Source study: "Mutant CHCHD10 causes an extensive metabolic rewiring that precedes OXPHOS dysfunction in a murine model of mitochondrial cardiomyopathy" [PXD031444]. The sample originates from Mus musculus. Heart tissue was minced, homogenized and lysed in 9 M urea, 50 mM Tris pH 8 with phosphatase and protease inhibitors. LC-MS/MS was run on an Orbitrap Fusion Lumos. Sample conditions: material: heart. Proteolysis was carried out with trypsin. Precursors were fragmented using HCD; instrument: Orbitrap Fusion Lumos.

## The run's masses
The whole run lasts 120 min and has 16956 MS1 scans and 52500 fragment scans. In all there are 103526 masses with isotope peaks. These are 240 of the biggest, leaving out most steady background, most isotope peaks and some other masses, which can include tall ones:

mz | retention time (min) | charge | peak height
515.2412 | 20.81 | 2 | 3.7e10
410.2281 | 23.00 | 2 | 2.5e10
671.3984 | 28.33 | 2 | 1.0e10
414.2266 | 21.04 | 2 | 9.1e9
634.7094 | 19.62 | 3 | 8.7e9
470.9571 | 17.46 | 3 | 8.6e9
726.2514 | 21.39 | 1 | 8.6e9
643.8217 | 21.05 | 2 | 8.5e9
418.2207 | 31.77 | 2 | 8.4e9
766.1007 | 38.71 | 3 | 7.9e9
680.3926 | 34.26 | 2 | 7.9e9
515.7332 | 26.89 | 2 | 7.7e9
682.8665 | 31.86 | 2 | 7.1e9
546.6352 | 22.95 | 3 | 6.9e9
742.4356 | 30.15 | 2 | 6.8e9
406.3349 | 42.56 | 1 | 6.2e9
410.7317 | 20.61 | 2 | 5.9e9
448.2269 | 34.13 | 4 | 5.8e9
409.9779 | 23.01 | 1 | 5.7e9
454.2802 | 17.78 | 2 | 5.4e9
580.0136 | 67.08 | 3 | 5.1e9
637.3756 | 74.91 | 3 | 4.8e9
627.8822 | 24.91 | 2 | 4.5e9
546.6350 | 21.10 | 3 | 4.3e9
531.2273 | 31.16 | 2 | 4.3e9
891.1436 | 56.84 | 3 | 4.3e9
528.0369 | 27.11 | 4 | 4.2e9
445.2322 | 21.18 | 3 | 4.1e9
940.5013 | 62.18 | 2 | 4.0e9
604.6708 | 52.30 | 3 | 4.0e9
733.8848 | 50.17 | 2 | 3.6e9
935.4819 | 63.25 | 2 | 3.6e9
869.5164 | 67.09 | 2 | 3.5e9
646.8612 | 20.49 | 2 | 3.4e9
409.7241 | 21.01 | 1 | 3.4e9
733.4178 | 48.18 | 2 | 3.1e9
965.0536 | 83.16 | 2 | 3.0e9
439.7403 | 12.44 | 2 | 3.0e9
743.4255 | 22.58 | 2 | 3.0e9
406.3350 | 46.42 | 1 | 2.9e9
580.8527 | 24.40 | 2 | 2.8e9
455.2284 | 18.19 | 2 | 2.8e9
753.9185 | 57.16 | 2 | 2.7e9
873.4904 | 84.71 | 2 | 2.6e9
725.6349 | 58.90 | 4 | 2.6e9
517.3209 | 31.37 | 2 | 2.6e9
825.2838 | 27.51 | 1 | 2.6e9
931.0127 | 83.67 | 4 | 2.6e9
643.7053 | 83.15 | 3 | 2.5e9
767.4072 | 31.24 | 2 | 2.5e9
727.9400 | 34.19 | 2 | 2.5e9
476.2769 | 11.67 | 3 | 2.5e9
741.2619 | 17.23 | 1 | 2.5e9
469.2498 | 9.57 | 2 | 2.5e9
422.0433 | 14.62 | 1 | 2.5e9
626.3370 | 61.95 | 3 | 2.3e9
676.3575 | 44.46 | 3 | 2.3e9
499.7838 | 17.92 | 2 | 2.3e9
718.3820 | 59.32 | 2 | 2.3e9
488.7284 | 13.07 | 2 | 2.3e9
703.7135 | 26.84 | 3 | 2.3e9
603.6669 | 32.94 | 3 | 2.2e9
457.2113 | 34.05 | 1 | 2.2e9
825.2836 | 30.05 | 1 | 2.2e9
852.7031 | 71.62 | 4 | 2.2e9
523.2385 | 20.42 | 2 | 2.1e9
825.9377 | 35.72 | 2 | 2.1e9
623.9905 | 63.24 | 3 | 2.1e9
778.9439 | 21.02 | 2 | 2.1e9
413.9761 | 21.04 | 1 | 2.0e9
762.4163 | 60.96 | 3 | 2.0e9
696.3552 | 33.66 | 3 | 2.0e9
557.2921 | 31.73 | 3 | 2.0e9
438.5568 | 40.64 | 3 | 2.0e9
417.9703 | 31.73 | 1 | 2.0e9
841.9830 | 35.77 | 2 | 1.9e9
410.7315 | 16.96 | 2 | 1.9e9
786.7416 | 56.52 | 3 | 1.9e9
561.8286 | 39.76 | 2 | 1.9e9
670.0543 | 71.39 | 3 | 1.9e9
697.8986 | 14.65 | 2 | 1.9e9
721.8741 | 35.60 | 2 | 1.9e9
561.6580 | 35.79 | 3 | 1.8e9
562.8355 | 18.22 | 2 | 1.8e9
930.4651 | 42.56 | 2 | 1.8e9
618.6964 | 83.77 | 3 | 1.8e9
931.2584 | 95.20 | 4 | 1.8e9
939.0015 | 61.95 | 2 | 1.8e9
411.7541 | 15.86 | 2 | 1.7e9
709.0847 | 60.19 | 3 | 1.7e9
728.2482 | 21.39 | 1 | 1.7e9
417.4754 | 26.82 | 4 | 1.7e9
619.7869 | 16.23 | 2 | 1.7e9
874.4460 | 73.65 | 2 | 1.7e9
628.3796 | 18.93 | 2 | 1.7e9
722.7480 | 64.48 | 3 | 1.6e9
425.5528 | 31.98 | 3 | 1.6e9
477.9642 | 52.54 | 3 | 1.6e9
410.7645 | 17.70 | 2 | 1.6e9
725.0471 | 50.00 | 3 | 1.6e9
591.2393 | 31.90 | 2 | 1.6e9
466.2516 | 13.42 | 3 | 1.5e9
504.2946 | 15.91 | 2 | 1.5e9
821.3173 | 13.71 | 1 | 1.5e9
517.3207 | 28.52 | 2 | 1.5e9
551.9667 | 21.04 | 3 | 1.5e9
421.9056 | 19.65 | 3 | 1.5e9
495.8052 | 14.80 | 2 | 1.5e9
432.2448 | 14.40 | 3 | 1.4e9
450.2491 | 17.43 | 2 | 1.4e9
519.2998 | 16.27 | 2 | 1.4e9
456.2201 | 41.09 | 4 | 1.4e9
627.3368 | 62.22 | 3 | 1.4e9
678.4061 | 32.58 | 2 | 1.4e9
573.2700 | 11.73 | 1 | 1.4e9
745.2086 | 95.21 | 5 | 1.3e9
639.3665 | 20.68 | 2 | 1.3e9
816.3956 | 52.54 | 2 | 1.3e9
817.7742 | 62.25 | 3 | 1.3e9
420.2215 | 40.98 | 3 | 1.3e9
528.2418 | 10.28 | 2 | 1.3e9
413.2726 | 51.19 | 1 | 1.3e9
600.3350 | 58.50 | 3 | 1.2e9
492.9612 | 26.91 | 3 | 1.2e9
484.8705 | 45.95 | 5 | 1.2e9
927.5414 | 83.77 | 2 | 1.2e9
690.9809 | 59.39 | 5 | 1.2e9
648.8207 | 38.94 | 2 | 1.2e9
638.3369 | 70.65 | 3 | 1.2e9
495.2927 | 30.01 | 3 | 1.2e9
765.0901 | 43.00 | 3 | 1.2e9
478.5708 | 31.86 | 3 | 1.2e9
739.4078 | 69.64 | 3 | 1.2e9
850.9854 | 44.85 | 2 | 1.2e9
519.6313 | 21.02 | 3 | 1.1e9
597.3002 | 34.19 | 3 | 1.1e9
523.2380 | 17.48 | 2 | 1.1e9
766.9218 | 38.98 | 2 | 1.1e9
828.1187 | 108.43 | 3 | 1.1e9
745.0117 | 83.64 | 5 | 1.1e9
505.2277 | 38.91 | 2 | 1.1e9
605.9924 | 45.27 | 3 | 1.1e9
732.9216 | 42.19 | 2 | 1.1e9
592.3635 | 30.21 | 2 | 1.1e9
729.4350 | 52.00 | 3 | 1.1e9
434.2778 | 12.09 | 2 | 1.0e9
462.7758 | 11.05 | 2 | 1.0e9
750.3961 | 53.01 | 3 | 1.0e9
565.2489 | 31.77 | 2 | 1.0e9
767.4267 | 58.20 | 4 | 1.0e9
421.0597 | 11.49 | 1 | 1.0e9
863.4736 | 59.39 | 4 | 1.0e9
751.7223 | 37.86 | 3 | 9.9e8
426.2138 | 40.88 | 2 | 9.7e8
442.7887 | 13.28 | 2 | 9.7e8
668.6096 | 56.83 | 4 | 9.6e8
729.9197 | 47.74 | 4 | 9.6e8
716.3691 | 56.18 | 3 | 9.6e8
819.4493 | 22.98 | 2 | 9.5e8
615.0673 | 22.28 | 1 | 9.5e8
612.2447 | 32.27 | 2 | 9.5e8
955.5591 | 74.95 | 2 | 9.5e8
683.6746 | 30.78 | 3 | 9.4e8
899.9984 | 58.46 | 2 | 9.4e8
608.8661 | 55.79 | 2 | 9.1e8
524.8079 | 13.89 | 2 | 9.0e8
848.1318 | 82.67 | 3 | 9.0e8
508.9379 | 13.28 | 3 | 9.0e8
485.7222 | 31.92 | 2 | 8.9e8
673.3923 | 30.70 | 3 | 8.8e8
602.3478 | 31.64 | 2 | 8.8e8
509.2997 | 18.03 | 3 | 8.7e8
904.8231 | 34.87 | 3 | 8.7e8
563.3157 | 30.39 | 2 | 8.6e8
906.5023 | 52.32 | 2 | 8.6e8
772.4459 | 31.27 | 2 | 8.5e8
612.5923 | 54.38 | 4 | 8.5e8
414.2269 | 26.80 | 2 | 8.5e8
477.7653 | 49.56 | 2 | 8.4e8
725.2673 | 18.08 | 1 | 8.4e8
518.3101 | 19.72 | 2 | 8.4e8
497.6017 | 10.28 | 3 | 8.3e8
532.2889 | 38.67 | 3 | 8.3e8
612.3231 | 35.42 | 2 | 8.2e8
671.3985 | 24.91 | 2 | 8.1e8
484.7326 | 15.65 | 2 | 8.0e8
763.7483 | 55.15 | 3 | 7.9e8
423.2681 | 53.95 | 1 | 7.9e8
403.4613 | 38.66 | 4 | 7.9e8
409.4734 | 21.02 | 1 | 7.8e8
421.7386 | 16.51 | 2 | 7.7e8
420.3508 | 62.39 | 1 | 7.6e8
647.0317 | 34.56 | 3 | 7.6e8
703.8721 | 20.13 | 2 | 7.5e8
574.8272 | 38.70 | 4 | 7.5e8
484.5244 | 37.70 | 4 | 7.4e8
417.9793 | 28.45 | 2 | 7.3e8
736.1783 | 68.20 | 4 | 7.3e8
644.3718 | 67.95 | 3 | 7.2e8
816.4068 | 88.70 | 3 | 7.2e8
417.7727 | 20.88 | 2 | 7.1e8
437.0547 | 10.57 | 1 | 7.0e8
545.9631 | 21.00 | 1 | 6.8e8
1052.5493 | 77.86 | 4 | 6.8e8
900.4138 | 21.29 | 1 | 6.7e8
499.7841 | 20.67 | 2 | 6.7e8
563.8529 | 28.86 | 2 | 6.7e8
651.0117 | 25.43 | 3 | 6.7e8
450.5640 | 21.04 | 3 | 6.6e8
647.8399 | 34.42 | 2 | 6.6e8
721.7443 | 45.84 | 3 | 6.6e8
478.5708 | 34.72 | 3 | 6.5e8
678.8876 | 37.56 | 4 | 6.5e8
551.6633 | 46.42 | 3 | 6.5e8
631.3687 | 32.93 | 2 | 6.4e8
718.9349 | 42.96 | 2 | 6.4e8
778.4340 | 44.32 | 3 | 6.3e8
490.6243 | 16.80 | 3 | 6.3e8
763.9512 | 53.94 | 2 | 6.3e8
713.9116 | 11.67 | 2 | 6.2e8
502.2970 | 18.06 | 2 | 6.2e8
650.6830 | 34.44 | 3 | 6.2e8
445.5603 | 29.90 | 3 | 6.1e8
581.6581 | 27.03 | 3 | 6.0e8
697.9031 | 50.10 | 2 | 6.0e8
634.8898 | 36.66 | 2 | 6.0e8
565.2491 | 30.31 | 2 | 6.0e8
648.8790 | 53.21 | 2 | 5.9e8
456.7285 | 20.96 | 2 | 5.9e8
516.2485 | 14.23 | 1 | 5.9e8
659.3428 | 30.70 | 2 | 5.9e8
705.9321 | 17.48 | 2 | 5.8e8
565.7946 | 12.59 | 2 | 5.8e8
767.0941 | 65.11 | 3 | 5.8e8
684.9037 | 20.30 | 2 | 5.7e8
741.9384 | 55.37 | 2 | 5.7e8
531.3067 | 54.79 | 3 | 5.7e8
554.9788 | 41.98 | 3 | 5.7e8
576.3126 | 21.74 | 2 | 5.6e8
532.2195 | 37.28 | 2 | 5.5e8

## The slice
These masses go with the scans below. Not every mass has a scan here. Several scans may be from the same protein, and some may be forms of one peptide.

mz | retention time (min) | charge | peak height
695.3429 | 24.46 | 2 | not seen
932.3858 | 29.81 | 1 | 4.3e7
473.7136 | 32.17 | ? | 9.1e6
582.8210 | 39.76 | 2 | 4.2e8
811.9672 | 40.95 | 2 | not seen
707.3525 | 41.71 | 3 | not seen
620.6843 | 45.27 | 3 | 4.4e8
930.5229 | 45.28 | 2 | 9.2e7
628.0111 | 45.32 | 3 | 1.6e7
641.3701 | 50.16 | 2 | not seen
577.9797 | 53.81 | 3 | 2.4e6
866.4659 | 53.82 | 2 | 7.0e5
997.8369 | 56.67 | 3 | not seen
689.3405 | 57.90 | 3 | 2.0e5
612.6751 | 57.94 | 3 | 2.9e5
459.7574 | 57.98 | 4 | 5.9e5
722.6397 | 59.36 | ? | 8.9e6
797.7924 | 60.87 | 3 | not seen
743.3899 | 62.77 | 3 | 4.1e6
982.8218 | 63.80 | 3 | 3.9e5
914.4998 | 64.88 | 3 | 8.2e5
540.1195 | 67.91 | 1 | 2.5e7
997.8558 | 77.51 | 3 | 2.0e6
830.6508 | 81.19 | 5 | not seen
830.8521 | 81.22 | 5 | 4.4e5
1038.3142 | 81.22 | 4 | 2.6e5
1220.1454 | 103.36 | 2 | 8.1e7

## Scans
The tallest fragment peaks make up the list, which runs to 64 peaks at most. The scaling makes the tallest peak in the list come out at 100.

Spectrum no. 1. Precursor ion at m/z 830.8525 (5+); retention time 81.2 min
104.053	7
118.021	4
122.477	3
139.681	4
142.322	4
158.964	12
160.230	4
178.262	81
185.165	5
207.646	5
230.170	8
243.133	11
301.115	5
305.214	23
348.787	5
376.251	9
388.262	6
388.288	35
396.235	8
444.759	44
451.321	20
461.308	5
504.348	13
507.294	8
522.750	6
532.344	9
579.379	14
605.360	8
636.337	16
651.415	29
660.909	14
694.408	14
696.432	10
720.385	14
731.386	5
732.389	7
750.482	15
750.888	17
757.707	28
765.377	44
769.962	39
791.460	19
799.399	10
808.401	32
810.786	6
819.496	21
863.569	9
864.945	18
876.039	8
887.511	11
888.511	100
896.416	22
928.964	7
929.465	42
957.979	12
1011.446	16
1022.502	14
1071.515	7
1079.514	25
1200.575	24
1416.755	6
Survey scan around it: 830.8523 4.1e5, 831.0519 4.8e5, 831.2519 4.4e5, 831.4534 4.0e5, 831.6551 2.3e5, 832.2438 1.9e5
Explained peaks: y1 +K[+304.2071] = 451.321, y2 +Q = 579.379, y3 +D = 694.408, y4 +P = 791.460, y4++ = 396.235, y5 +P = 888.511, y5++ = 444.759, y6++ +K[+304.2071] = 660.909, y7++ +A = 696.432, y8++ +F = 769.962, y9++ +V = 819.496, y10++ +I = 876.039, b1 +[+304.2071]-A = 376.251, b2 +M = 507.294, b3 +E = 636.337, b4 +E = 765.377, b5 +M = 896.416, b6 +N[+0.9840] = 1011.446, b8++ +GK[+304.2071] = 750.888, b9++ +D = 808.401, b10++ +L = 864.945, b11++ +E = 929.465, b12++ +G = 957.979, b13++ +E = 1022.502, b14++ +N = 1079.514, b16++ +IE = 1200.575, b9-H2O++ = 799.399, internal-LE = 243.133, internal-GEN = 301.115, internal-AK[+304.2071] = 504.348, internal-N[+0.9840]GK[+304.2071] = 605.360, internal-FAK[+304.2071] = 651.415, internal-N[+0.9840]GK[+304.2071]D = 720.385, internal-VFAK[+304.2071] = 750.482, imm M = 104.053, intact tag = 305.214
Leading candidate: [+304.2071]-AMEEMN[+0.9840]GK[+304.2071]DLEGENIEIVFAK[+304.2071]PPDQK[+304.2071]
Chance of being right: 99%

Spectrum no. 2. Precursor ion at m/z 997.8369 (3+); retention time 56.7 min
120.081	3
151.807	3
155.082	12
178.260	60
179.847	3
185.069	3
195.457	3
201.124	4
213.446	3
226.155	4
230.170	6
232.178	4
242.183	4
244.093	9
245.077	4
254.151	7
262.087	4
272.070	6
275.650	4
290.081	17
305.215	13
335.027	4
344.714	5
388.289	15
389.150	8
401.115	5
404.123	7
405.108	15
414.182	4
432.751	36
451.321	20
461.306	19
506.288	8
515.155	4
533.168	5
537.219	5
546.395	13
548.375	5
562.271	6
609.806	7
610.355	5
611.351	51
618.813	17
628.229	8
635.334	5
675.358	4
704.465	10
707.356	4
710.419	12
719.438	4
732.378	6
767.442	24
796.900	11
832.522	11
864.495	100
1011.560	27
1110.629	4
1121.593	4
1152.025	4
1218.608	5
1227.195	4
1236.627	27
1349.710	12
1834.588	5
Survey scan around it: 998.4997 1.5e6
Explained peaks: y1 +K[+304.2071] = 451.321, y2 +C[+57.0215] = 611.351, y3 +V = 710.419, y4 +G = 767.442, y5 +P = 864.495, y5++ = 432.751, y6 +F = 1011.560, y6++ = 506.288, y7 +V = 1110.629, b2 +IK[+304.2071] = 546.395, b4 +GT = 704.465, b5 +Q = 832.522, b7 +C[+57.0215]E = 1121.593, b8 +D = 1236.627, b8++ = 618.813, b9 +I = 1349.710, b9++ = 675.358, b10++ +N = 732.378, b11++ +E = 796.900, b8-H2O = 1218.608, b8-H2O++ = 609.806, internal-PG = 155.082, internal-NE = 244.093, internal-ED = 245.077, internal-PGV = 254.151, internal-C[+57.0215]E-CO = 262.087, internal-C[+57.0215]E-H2O = 272.070, internal-C[+57.0215]E = 290.081, internal-C[+57.0215]EV = 389.150, internal-NEC[+57.0215] = 404.123, internal-C[+57.0215]ED = 405.108, internal-PGVC[+57.0215] = 414.182, internal-QC[+57.0215]ED = 533.168, internal-K[+304.2071]GTQ = 719.438, imm F = 120.081, intact tag = 305.215
Leading candidate: IK[+304.2071]GTQC[+57.0215]EDINEC[+57.0215]EVFPGVC[+57.0215]K[+304.2071]
Chance of being right: 99%

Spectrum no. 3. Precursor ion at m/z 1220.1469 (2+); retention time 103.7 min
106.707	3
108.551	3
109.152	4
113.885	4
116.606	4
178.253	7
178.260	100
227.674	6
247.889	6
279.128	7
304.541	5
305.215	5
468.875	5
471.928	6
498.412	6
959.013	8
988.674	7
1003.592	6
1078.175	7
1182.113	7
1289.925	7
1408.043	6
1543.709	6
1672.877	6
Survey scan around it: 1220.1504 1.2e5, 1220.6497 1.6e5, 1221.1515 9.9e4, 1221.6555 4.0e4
Explained peaks: -
Leading candidate: not identified

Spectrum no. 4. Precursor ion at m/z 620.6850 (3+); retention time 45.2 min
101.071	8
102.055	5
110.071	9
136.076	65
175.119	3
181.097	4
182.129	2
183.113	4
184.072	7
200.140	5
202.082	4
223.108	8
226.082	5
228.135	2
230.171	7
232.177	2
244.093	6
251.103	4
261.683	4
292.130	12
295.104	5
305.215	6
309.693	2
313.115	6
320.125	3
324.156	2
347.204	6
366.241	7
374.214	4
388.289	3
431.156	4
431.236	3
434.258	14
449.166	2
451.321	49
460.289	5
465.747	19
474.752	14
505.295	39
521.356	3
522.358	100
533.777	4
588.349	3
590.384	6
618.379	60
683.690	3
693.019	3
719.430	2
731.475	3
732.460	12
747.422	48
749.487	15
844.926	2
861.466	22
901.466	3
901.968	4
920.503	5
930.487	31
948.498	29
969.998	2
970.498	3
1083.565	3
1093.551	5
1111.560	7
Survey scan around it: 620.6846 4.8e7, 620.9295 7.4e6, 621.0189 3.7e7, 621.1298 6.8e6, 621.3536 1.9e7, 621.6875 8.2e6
Explained peaks: y1 +K[+304.2071] = 451.321, y2 +A = 522.358, y2++ = 261.683, y4 +QV = 749.487, b1 +[+304.2071]-E = 434.258, b2 +A = 505.295, b3 +I = 618.379, b4 +E = 747.422, b5 +N = 861.466, b6 +S = 948.498, b7 +Y = 1111.560, y4-H2O = 731.475, y4-NH3 = 732.460, b6-H2O = 930.487, b7-H2O = 1093.551, a3 = 590.384, a4 = 719.430, a6 = 920.503, a7 = 1083.565, internal-NS-H2O = 184.072, internal-QV-CO = 200.140, internal-NS = 202.082, internal-SY-CO = 223.108, internal-EN-H2O = 226.082, internal-QV = 228.135, internal-EN = 244.093, internal-SY = 251.103, internal-YQ = 292.130, imm Q = 101.071, imm E = 102.055, imm Y = 136.076, intact tag = 305.215
Leading candidate: [+304.2071]-EAIENSYQVAK[+304.2071]
Chance of being right: 99%

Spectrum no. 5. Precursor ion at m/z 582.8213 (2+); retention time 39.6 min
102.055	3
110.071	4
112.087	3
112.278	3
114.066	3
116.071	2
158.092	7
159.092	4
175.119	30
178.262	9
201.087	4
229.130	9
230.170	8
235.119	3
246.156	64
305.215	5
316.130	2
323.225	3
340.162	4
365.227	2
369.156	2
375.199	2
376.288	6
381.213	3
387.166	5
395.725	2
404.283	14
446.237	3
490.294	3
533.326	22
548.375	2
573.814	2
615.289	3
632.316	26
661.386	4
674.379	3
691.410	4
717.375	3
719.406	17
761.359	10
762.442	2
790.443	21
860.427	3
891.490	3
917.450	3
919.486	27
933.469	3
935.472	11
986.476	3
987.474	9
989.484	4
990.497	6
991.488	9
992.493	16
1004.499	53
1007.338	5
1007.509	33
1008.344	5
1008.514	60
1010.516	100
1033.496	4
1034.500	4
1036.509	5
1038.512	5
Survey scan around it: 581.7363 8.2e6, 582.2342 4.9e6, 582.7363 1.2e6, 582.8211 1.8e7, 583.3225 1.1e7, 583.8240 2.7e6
Explained peaks: y1 +R = 175.119, y2 +A = 246.156, y3 +E = 375.199, y4 +A = 446.237, y5 +W = 632.316, y6 +E = 761.359, b1 +[+304.2071]-V = 404.283, b2 +E = 533.326, b3 +W = 719.406, b4 +A = 790.443, b5 +E = 919.486, y1-NH3 = 158.092, y2-NH3 = 229.130, y5-NH3 = 615.289, a1 = 376.288, a3 = 691.410, a5 = 891.490, precursor-H2O++ = 573.814, internal-EWA-H2O = 369.156, internal-EWA = 387.166, imm E = 102.055, imm R-NH3 = 112.087, imm W = 159.092, intact tag = 305.215
Leading candidate: [+304.2071]-VEWAEAR
Chance of being right: 99%

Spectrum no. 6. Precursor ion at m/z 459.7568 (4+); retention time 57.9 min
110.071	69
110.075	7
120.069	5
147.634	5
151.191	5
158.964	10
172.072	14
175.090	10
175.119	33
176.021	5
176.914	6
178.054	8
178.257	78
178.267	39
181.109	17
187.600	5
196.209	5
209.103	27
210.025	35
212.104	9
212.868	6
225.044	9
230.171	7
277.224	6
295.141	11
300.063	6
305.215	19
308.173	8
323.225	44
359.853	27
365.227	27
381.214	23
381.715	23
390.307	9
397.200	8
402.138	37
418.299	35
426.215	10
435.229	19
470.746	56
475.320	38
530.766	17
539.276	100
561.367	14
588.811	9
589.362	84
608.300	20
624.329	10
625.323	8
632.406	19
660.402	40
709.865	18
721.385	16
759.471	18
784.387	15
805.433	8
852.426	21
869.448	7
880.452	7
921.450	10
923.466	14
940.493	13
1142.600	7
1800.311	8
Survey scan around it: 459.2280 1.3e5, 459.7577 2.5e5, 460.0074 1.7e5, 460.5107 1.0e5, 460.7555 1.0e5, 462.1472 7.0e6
Explained peaks: y1 +R = 175.119, y4 +MYR = 625.323, y6 +MI = 869.448, y6++ = 435.229, y7 +A = 940.493, y7++ = 470.746, y8++ +H = 539.276, y8+++ = 359.853, y9++ +V = 588.811, y10++ +A = 624.329, y12++ +GN = 709.865, b1 +[+304.2071]-L = 418.299, b2 +G = 475.320, b3 +N = 589.362, b4 +A = 660.402, b5 +V = 759.471, y4-NH3 = 608.300, y5-NH3 = 721.385, y6-NH3 = 852.426, y7-NH3 = 923.466, y8-NH3++ = 530.766, a1 = 390.307, a3 = 561.367, a4 = 632.406, internal-GN = 172.072, internal-HA-CO = 181.109, internal-HA = 209.103, internal-AVH = 308.173, imm H = 110.071, intact tag = 305.215
Leading candidate: [+304.2071]-LGNAVHAMIMYRR
Chance of being right: 99%

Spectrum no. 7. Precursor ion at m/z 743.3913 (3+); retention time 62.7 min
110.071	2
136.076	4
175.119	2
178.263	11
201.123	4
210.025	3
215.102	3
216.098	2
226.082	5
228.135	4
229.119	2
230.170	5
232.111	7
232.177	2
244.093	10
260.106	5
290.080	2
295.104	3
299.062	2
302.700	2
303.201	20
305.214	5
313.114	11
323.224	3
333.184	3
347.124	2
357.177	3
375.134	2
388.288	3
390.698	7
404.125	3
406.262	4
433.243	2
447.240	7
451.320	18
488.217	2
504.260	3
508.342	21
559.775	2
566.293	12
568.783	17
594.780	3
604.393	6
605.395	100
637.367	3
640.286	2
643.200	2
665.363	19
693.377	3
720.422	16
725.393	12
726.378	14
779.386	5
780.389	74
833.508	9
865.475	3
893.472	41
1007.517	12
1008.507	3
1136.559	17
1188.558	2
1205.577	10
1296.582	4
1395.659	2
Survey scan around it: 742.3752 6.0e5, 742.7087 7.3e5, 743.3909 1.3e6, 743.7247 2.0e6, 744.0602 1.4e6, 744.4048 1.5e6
Explained peaks: y1 +K[+304.2071] = 451.320, y2 +G = 508.342, y3 +P = 605.395, y3++ = 303.201, y4 +D = 720.422, y5 +L = 833.508, b1 +[+304.2071]-T = 406.262, b2 +C[+57.0215] = 566.293, b3 +V = 665.363, b4 +D = 780.389, b5 +I = 893.472, b6 +N = 1007.517, b7 +E = 1136.559, b8 +C[+57.0215] = 1296.582, b9 +V = 1395.659, a3 = 637.367, a5 = 865.475, internal-DI-CO = 201.123, internal-VD = 215.102, internal-NE-CO = 216.098, internal-NE-H2O = 226.082, internal-IN = 228.135, internal-DI = 229.119, internal-C[+57.0215]V-CO = 232.111, internal-NE = 244.093, internal-C[+57.0215]V = 260.106, internal-EC[+57.0215] = 290.080, internal-INE = 357.177, internal-C[+57.0215]VD = 375.134, internal-NEC[+57.0215] = 404.125, internal-C[+57.0215]VDI = 488.217, intact tag = 305.214
Leading candidate: [+304.2071]-TC[+57.0215]VDINEC[+57.0215]VLDPGK[+304.2071]
Chance of being right: 99%

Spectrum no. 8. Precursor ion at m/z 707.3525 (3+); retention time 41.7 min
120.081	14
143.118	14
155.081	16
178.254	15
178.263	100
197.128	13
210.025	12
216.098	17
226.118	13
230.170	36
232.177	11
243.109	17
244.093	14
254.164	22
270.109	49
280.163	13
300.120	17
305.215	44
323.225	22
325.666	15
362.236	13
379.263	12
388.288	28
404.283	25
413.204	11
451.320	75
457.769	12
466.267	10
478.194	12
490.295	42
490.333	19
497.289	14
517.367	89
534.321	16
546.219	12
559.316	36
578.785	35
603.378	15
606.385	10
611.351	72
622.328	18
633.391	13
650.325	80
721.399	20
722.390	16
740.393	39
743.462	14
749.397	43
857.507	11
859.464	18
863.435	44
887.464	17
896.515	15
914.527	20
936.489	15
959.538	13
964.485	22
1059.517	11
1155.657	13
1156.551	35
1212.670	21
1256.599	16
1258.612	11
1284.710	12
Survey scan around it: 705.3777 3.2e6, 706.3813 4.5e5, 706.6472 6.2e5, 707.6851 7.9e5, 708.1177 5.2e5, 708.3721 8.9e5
Explained peaks: y1 +K[+304.2071] = 451.320, y2 +C[+57.0215] = 611.351, y3 +E = 740.393, y4 +F = 887.464, y6 +GD = 1059.517, y7++ +P = 578.785, b1 +[+304.2071]-G = 362.236, b2 +Q = 490.295, b3 +C[+57.0215] = 650.325, b4 +V = 749.397, b5 +N = 863.435, b6 +T = 964.485, y3-H2O = 722.390, a3 = 622.328, a4 = 721.399, a6 = 936.489, internal-PGD = 270.109, internal-PGDFE = 546.219, imm F = 120.081, intact tag = 305.215
Leading candidate: [+304.2071]-GQC[+57.0215]VNTPGDFEC[+57.0215]K[+304.2071]
Chance of being right: 99%

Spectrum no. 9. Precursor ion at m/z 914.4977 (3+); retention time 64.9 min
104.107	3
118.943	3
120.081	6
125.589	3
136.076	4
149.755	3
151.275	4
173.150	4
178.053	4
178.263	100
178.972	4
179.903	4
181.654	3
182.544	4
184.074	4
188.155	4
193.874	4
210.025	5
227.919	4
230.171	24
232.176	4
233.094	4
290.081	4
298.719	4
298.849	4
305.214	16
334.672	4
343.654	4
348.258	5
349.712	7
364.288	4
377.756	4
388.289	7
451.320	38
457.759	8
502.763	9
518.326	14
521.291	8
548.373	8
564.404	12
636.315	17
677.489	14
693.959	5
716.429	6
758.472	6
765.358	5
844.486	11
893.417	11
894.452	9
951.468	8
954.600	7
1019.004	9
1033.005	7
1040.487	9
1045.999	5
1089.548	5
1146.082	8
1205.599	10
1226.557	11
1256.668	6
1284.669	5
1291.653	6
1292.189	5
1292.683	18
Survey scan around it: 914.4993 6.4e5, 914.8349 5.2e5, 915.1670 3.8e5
Explained peaks: y1 +K[+304.2071] = 451.320, y2 +I = 564.404, y3 +L = 677.489, y5 +NY = 954.600, y6++ +K[+304.2071] = 693.959, y7++ +E = 758.472, b2 +[+304.2071]-TD = 521.291, b3 +D = 636.315, b4 +E = 765.358, b5 +Q = 893.417, b6 +F = 1040.487, b8 +AD = 1226.557, b10++ +EK[+304.2071] = 894.452, b11++ +N = 951.468, b12++ +Y = 1033.005, b13++ +L = 1089.548, b14++ +I = 1146.082, imm F = 120.081, imm Y = 136.076, intact tag = 305.214
Leading candidate: [+304.2071]-TDDEQFADEK[+304.2071]NYLIK[+304.2071]
Chance of being right: 99%

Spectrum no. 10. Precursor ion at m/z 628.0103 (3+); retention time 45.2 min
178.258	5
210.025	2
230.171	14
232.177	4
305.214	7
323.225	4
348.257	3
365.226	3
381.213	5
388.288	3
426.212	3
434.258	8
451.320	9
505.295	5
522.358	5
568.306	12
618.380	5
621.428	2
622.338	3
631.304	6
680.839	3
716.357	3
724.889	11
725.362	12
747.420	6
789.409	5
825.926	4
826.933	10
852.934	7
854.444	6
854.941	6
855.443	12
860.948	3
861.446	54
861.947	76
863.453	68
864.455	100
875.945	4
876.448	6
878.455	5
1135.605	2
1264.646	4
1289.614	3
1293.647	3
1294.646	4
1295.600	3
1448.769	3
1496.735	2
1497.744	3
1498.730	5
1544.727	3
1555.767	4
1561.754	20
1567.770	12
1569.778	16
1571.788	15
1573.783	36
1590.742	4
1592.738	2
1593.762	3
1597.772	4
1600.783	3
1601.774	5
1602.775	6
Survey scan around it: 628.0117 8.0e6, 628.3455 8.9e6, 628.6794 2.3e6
Explained peaks: -
Leading candidate: unknown

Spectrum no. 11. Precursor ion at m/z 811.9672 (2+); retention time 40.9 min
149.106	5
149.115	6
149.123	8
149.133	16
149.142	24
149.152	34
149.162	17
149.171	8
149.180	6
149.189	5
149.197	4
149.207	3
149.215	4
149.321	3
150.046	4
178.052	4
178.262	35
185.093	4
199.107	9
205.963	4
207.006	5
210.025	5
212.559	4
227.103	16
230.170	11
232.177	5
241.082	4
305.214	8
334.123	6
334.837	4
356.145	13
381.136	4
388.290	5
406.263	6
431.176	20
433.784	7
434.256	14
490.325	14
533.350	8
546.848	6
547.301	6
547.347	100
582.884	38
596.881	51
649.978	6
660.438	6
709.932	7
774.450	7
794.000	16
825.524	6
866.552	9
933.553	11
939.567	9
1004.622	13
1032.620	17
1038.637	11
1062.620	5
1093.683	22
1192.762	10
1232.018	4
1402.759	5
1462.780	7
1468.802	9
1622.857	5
Explained peaks: y3 +EEG = 334.123, y4 +P = 431.176, b1 +[+304.2071]-E = 434.256, b2 +K[+304.2071] = 866.552, b4 +LN = 1093.683, b4++ = 547.347, b5 +V = 1192.762, b5++ = 596.881, b7++ +PE = 709.932, b8++ +E = 774.450, a1 = 406.263, internal-PEE = 356.145, internal-K[+304.2071]LN = 660.438, intact tag = 305.214
Leading candidate: [+304.2071]-EK[+304.2071]LNVPEEG
Chance of being right: 99%

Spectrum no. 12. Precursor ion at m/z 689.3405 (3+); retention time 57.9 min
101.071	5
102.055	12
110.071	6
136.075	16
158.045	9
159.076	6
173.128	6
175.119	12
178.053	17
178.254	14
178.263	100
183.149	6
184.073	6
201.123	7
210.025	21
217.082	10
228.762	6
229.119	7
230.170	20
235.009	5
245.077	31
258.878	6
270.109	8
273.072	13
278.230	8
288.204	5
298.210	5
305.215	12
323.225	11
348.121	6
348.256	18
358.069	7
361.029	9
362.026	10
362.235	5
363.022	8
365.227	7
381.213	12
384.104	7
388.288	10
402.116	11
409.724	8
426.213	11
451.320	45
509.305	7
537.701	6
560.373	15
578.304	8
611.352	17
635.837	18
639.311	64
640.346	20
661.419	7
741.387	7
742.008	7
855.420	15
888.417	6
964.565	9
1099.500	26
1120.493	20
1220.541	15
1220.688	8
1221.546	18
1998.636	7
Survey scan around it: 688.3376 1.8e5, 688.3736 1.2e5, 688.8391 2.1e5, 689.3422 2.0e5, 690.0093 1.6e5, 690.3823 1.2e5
Explained peaks: y1 +K[+304.2071] = 451.320, y2 +C[+57.0215] = 611.352, b1 +[+304.2071]-G = 362.235, b2 +F = 509.305, b3 +M = 640.346, b4 +T = 741.387, imm E = 102.055, intact tag = 305.215
Leading candidate: [+304.2071]-GFMTNGADIDEC[+57.0215]K[+304.2071]
Chance of being right: 90%

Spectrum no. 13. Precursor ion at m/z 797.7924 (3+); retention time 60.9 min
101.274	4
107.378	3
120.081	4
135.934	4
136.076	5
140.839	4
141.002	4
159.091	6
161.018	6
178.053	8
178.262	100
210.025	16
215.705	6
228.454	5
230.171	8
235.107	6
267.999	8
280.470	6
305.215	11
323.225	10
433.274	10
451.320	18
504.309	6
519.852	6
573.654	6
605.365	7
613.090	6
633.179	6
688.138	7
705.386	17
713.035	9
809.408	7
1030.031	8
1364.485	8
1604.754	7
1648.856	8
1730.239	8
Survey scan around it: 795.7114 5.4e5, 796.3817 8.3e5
Explained peaks: -
Leading candidate: no reliable match

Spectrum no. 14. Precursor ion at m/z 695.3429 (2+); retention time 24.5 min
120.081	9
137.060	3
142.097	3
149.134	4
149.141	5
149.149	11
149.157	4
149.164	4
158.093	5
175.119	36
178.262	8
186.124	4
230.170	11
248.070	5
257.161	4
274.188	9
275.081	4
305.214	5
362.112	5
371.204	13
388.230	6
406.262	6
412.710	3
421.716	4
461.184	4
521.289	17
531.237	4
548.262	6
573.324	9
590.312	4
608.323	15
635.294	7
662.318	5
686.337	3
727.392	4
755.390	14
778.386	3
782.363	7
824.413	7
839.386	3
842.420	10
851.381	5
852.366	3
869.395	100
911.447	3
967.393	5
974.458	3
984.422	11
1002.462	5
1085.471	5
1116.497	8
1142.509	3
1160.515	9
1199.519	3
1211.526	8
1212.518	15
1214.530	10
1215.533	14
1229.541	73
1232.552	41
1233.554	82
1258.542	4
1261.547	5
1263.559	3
Explained peaks: y1 +R = 175.119, y2 +V = 274.188, y3 +N = 388.230, y4 +C[+57.0215] = 548.262, y5 +S = 635.294, y6 +F = 782.363, y7 +S = 869.395, y8 +D = 984.422, b1 +[+304.2071]-T = 406.262, b2 +D = 521.289, b3 +S = 608.323, b4 +F = 755.390, b5 +S = 842.420, b6 +C[+57.0215] = 1002.462, b7 +N = 1116.497, y1-NH3 = 158.093, y2-NH3 = 257.161, y3-NH3 = 371.204, y4-NH3 = 531.237, y7-H2O = 851.381, y7-NH3 = 852.366, y8-NH3 = 967.393, b3-H2O = 590.312, b5-H2O = 824.413, a4 = 727.392, a6 = 974.458, precursor-H2O++ = 686.337, internal-SC[+57.0215] = 248.070, internal-C[+57.0215]N = 275.081, internal-SC[+57.0215]N = 362.112, internal-SC[+57.0215]NV = 461.184, imm F = 120.081, intact tag = 305.214
Leading candidate: [+304.2071]-TDSFSC[+57.0215]NVR
Chance of being right: 99%

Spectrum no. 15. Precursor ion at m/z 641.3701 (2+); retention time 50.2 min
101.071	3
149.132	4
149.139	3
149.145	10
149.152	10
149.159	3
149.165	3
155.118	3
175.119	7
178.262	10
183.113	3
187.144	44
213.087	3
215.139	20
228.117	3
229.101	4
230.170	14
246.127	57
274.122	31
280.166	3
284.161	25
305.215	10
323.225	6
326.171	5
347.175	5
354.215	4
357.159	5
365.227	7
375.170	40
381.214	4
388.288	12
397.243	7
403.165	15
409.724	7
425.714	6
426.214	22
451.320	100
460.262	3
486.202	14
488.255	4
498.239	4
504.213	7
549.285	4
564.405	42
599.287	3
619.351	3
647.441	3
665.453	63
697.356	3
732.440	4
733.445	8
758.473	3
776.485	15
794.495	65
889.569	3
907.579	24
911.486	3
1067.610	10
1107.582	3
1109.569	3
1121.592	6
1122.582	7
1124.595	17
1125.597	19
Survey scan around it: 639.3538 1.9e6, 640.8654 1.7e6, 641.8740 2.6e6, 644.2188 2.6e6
Explained peaks: y1 +K[+304.2071] = 451.320, y2 +I = 564.405, y3 +T = 665.453, y4 +E = 794.495, y5 +I = 907.579, y6 +C[+57.0215] = 1067.610, b2 +TI = 215.139, b3 +C[+57.0215] = 375.170, b4 +I = 488.255, y3-H2O = 647.441, y4-H2O = 776.485, y5-H2O = 889.569, b3-H2O = 357.159, b5-H2O = 599.287, a2 = 187.144, a3 = 347.175, a4 = 460.262, internal-IC[+57.0215]-CO = 246.127, internal-IC[+57.0215] = 274.122, internal-C[+57.0215]IE = 403.165, internal-C[+57.0215]IET = 504.213, intact tag = 305.215
Leading candidate: TIC[+57.0215]IETIK[+304.2071]
Chance of being right: 90%

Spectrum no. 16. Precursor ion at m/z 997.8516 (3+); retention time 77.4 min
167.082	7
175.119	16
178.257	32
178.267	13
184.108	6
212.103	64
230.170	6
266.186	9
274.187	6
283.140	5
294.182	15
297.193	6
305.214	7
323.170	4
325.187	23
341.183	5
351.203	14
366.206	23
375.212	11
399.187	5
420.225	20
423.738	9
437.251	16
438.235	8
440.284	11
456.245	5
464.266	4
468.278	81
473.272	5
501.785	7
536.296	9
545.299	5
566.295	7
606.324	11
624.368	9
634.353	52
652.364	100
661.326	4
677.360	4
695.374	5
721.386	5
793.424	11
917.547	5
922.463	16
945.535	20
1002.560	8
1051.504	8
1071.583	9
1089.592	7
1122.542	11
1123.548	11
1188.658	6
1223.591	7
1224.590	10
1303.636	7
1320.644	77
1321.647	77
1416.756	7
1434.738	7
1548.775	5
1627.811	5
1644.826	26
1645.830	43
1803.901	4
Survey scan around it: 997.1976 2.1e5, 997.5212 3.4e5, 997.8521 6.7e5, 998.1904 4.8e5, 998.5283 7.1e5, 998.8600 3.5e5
Explained peaks: y1 +R = 175.119, y2 +V = 274.187, y3 +Y = 437.251, y4 +E = 566.295, y6 +NL = 793.424, y7 +E = 922.463, y8 +E = 1051.504, y9 +A = 1122.542, y10 +T = 1223.591, y11 +P = 1320.644, y14 +PNL = 1644.826, b1 +[+304.2071]-Y = 468.278, b3 +PS = 652.364, b6 +PPV = 945.535, b7 +G = 1002.560, b8 +S = 1089.592, b9 +V = 1188.658, y3-NH3 = 420.225, y14-NH3 = 1627.811, b3-H2O = 634.353, b8-H2O = 1071.583, a1 = 440.284, a3 = 624.368, a6 = 917.547, internal-PN-CO = 184.108, internal-PN = 212.103, internal-APN = 283.140, internal-PPV = 294.182, internal-PNL = 325.187, internal-PVGS = 341.183, internal-PPVG = 351.203, internal-PTAE = 399.187, internal-PPVGS = 438.235, intact tag = 305.214, y9 isotope = 1123.548, y10 isotope = 1224.590, y11 isotope = 1321.647, y14 isotope = 1645.830
Leading candidate: [+304.2071]-YPSPPVGSVSAPNLPTAEENLEYVR isolated at M+1
Chance of being right: 60%
Other possibilities: [+304.2071]-YPSPPVGSVSAPN[+0.9840]LPTAEENLEYVR (25%)
Deamidation and a 13C precursor both add about 1 Da.

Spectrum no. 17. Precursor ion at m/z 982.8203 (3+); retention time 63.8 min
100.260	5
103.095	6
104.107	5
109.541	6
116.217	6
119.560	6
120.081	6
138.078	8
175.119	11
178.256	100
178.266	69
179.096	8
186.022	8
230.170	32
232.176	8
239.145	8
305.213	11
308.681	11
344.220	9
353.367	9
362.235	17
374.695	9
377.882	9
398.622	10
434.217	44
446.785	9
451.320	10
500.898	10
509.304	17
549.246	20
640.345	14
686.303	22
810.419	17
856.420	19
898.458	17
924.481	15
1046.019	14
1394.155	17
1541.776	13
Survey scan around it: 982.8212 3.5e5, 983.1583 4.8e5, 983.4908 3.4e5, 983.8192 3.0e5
Compared with scan 12, this peptide measures about 880.44 Da heavier. Recurring here: scan 12's b1, b2 and b3.
Explained peaks: y1 +R = 175.119, y3 +VC[+57.0215] = 434.217, y4 +D = 549.246, y5 +H = 686.303, y7 +VI = 898.458, y10++ +EC[+57.0215]K[+304.2071] = 810.419, y12++ +ID = 924.481, y15++ +GAD = 1046.019, b1 +[+304.2071]-G = 362.235, b2 +F = 509.304, b3 +M = 640.345, b5 +TN[+0.9840] = 856.420, imm F = 120.081, intact tag = 305.213
Leading candidate: [+304.2071]-GFMTN[+0.9840]GADIDEC[+57.0215]K[+304.2071]VIHDVC[+57.0215]R
Chance of being right: 90%

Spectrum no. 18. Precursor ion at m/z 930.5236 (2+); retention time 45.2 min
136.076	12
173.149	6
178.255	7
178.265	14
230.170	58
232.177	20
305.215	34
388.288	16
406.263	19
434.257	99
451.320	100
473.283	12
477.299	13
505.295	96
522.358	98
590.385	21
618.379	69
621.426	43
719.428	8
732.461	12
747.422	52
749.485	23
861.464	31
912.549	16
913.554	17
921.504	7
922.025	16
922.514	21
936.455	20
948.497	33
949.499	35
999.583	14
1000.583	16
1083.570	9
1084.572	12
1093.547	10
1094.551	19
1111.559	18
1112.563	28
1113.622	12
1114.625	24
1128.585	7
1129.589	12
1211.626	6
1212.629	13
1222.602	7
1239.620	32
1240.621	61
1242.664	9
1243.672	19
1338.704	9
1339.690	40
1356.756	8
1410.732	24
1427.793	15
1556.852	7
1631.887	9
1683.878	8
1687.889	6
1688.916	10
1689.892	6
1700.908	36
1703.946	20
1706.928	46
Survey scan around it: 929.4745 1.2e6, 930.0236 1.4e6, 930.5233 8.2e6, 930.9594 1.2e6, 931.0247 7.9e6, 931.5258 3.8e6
Same neutral mass as scan 4, at another charge and at about the same time. The peaks in common include that scan's b3, b4, b5, b6, b7, y1, y2 and y4.
Explained peaks: y1 +K[+304.2071] = 451.320, y2 +A = 522.358, y3 +V = 621.426, y4 +Q = 749.485, y5 +Y = 912.549, y6 +S = 999.583, y7 +N = 1113.622, y8 +E = 1242.664, b1 +[+304.2071]-E = 434.257, b2 +A = 505.295, b3 +I = 618.379, b4 +E = 747.422, b5 +N = 861.464, b6 +S = 948.497, b7 +Y = 1111.559, b8 +Q = 1239.620, y4-NH3 = 732.461, b7-H2O = 1093.547, b8-NH3 = 1222.602, a1 = 406.263, a2 = 477.299, a3 = 590.385, a4 = 719.428, a7 = 1083.570, a8 = 1211.626, imm Y = 136.076, intact tag = 305.215, y5 isotope = 913.554, b6 isotope = 949.499, y6 isotope = 1000.583, a7 isotope = 1084.572
Leading candidate: [+304.2071]-EAIENSYQVAK[+304.2071]
Chance of being right: 99%

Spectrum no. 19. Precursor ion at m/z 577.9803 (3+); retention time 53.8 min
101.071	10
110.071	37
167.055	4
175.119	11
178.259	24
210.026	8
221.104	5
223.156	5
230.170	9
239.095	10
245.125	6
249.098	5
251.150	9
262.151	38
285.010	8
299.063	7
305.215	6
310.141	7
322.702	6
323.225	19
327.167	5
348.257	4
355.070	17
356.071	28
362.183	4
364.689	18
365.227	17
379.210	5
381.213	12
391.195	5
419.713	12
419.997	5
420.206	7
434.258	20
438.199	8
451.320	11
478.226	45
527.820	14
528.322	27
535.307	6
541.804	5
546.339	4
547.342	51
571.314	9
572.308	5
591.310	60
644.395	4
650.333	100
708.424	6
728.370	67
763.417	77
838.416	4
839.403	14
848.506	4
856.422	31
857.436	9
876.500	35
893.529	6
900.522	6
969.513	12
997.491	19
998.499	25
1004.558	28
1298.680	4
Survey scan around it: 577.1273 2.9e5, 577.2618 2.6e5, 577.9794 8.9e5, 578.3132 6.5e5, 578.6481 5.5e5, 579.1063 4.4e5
Explained peaks: y1 +R = 175.119, y2 +S = 262.151, y3 +E = 391.195, y4 +S = 478.226, y5 +L = 591.310, y6 +H = 728.370, y6++ = 364.689, y7 +Q = 856.422, y8 +L = 969.513, y9++ +L = 541.804, y11 +TD = 1298.680, b1 +[+304.2071]-E = 434.258, b2 +T = 535.307, b3 +D = 650.333, b4 +L = 763.417, b5 +L = 876.500, b6 +Q = 1004.558, b7++ +H = 571.314, y2-NH3 = 245.125, y7-H2O = 838.416, y7-NH3 = 839.403, y7-H2O++ = 419.713, y7-NH3++ = 420.206, a5 = 848.506, precursor-NH3+++ = 572.308, internal-HL-CO = 223.156, internal-HL = 251.150, internal-LQH = 379.210, imm Q = 101.071, imm H = 110.071, intact tag = 305.215
Leading candidate: [+304.2071]-ETDLLQHLSESR
Chance of being right: 99%

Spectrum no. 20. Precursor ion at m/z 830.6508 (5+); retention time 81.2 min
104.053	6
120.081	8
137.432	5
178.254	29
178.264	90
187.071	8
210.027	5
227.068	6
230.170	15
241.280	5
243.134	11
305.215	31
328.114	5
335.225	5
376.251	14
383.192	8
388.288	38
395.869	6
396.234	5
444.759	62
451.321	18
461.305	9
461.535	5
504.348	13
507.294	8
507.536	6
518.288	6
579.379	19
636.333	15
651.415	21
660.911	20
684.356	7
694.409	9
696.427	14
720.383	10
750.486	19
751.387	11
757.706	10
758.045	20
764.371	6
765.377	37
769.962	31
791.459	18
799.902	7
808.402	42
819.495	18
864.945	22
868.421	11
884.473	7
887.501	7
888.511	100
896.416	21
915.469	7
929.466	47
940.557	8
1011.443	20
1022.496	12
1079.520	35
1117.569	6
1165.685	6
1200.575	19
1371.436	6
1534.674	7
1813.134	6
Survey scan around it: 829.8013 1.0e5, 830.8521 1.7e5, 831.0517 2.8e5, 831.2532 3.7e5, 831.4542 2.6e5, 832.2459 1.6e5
Relative to scan 1, the neutral mass is about 1.01 Da lighter. Recurring here: scan 1's y4, y4++, y5, y5++, y6++, y7++, y8++ and y9++.
Explained peaks: y1 +K[+304.2071] = 451.321, y2 +Q = 579.379, y3 +D = 694.409, y4 +P = 791.459, y4++ = 396.234, y5 +P = 888.511, y5++ = 444.759, y6++ +K[+304.2071] = 660.911, y7++ +A = 696.427, y8++ +F = 769.962, y9++ +V = 819.495, y11++ +EI = 940.557, b1 +[+304.2071]-A = 376.251, b2 +M = 507.294, b3 +E = 636.333, b4 +E = 765.377, b5 +M = 896.416, a5 = 868.421, internal-FAK[+304.2071] = 651.415, internal-VFAK[+304.2071] = 750.486, imm M = 104.053, imm F = 120.081, intact tag = 305.215
Leading candidate: [+304.2071]-AMEEMNGK[+304.2071]DLEGENIEIVFAK[+304.2071]PPDQK[+304.2071]
Chance of being right: 99%

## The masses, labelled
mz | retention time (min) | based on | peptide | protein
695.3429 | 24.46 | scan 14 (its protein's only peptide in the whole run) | [+304.2071]-TDSFSC[+57.0215]NVR | Ighg2b (rests on one peptide)
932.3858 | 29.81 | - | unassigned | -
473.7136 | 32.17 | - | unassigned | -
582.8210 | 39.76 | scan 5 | [+304.2071]-VEWAEAR | Cpt1b
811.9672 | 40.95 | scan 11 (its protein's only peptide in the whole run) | [+304.2071]-EK[+304.2071]LNVPEEG | Dhrs7c (rests on one peptide)
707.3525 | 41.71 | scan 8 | [+304.2071]-GQC[+57.0215]VNTPGDFEC[+57.0215]K[+304.2071] | Fbn1
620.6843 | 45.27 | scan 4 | [+304.2071]-EAIENSYQVAK[+304.2071] | Cpt1b
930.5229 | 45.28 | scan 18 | [+304.2071]-EAIENSYQVAK[+304.2071] | Cpt1b
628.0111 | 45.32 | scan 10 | unassigned | -
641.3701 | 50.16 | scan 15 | TIC[+57.0215]IETIK[+304.2071] | Fbn1
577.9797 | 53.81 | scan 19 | [+304.2071]-ETDLLQHLSESR | Cpt1b
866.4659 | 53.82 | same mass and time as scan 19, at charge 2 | [+304.2071]-ETDLLQHLSESR | Cpt1b
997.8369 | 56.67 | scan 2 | IK[+304.2071]GTQC[+57.0215]EDINEC[+57.0215]EVFPGVC[+57.0215]K[+304.2071] | Fbn1
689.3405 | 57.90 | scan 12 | [+304.2071]-GFMTNGADIDEC[+57.0215]K[+304.2071] | Fbn1
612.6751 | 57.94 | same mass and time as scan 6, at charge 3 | [+304.2071]-LGNAVHAMIMYRR | Cpt1b
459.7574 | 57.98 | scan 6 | [+304.2071]-LGNAVHAMIMYRR | Cpt1b
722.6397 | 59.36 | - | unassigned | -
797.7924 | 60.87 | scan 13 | unassigned | -
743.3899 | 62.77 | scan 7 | [+304.2071]-TC[+57.0215]VDINEC[+57.0215]VLDPGK[+304.2071] | Fbn1
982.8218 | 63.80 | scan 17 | [+304.2071]-GFMTN[+0.9840]GADIDEC[+57.0215]K[+304.2071]VIHDVC[+57.0215]R | Fbn1
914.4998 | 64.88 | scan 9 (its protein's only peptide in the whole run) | [+304.2071]-TDDEQFADEK[+304.2071]NYLIK[+304.2071] | Cab39l (rests on one peptide)
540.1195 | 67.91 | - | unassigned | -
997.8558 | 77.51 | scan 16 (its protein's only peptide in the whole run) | [+304.2071]-YPSPPVGSVSAPNLPTAEENLEYVR isolated at M+1 (uncertain) | Crkl (rests on one peptide)
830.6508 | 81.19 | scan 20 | [+304.2071]-AMEEMNGK[+304.2071]DLEGENIEIVFAK[+304.2071]PPDQK[+304.2071] | Syncrip
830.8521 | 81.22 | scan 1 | [+304.2071]-AMEEMN[+0.9840]GK[+304.2071]DLEGENIEIVFAK[+304.2071]PPDQK[+304.2071] | Syncrip
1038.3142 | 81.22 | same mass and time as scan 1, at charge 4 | [+304.2071]-AMEEMN[+0.9840]GK[+304.2071]DLEGENIEIVFAK[+304.2071]PPDQK[+304.2071] | Syncrip
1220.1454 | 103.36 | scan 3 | unassigned | -

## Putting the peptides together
- Scans 2, 7, 8, 12, 15 and 17: 6 peptides of Fibrillin-1 (Fbn1, Q61554). These scans cover residues 845-852, 905-924, 1086-1098, 1972-1985 and 2397-2416 of its 2873 residues.
- Scans 4, 5, 6, 18 and 19: 4 peptides of Carnitine O-palmitoyltransferase 1, muscle isoform (Cpt1b, Q924X2). These scans cover residues 274-286, 322-333, 390-396 and 528-538 of its 772 residues.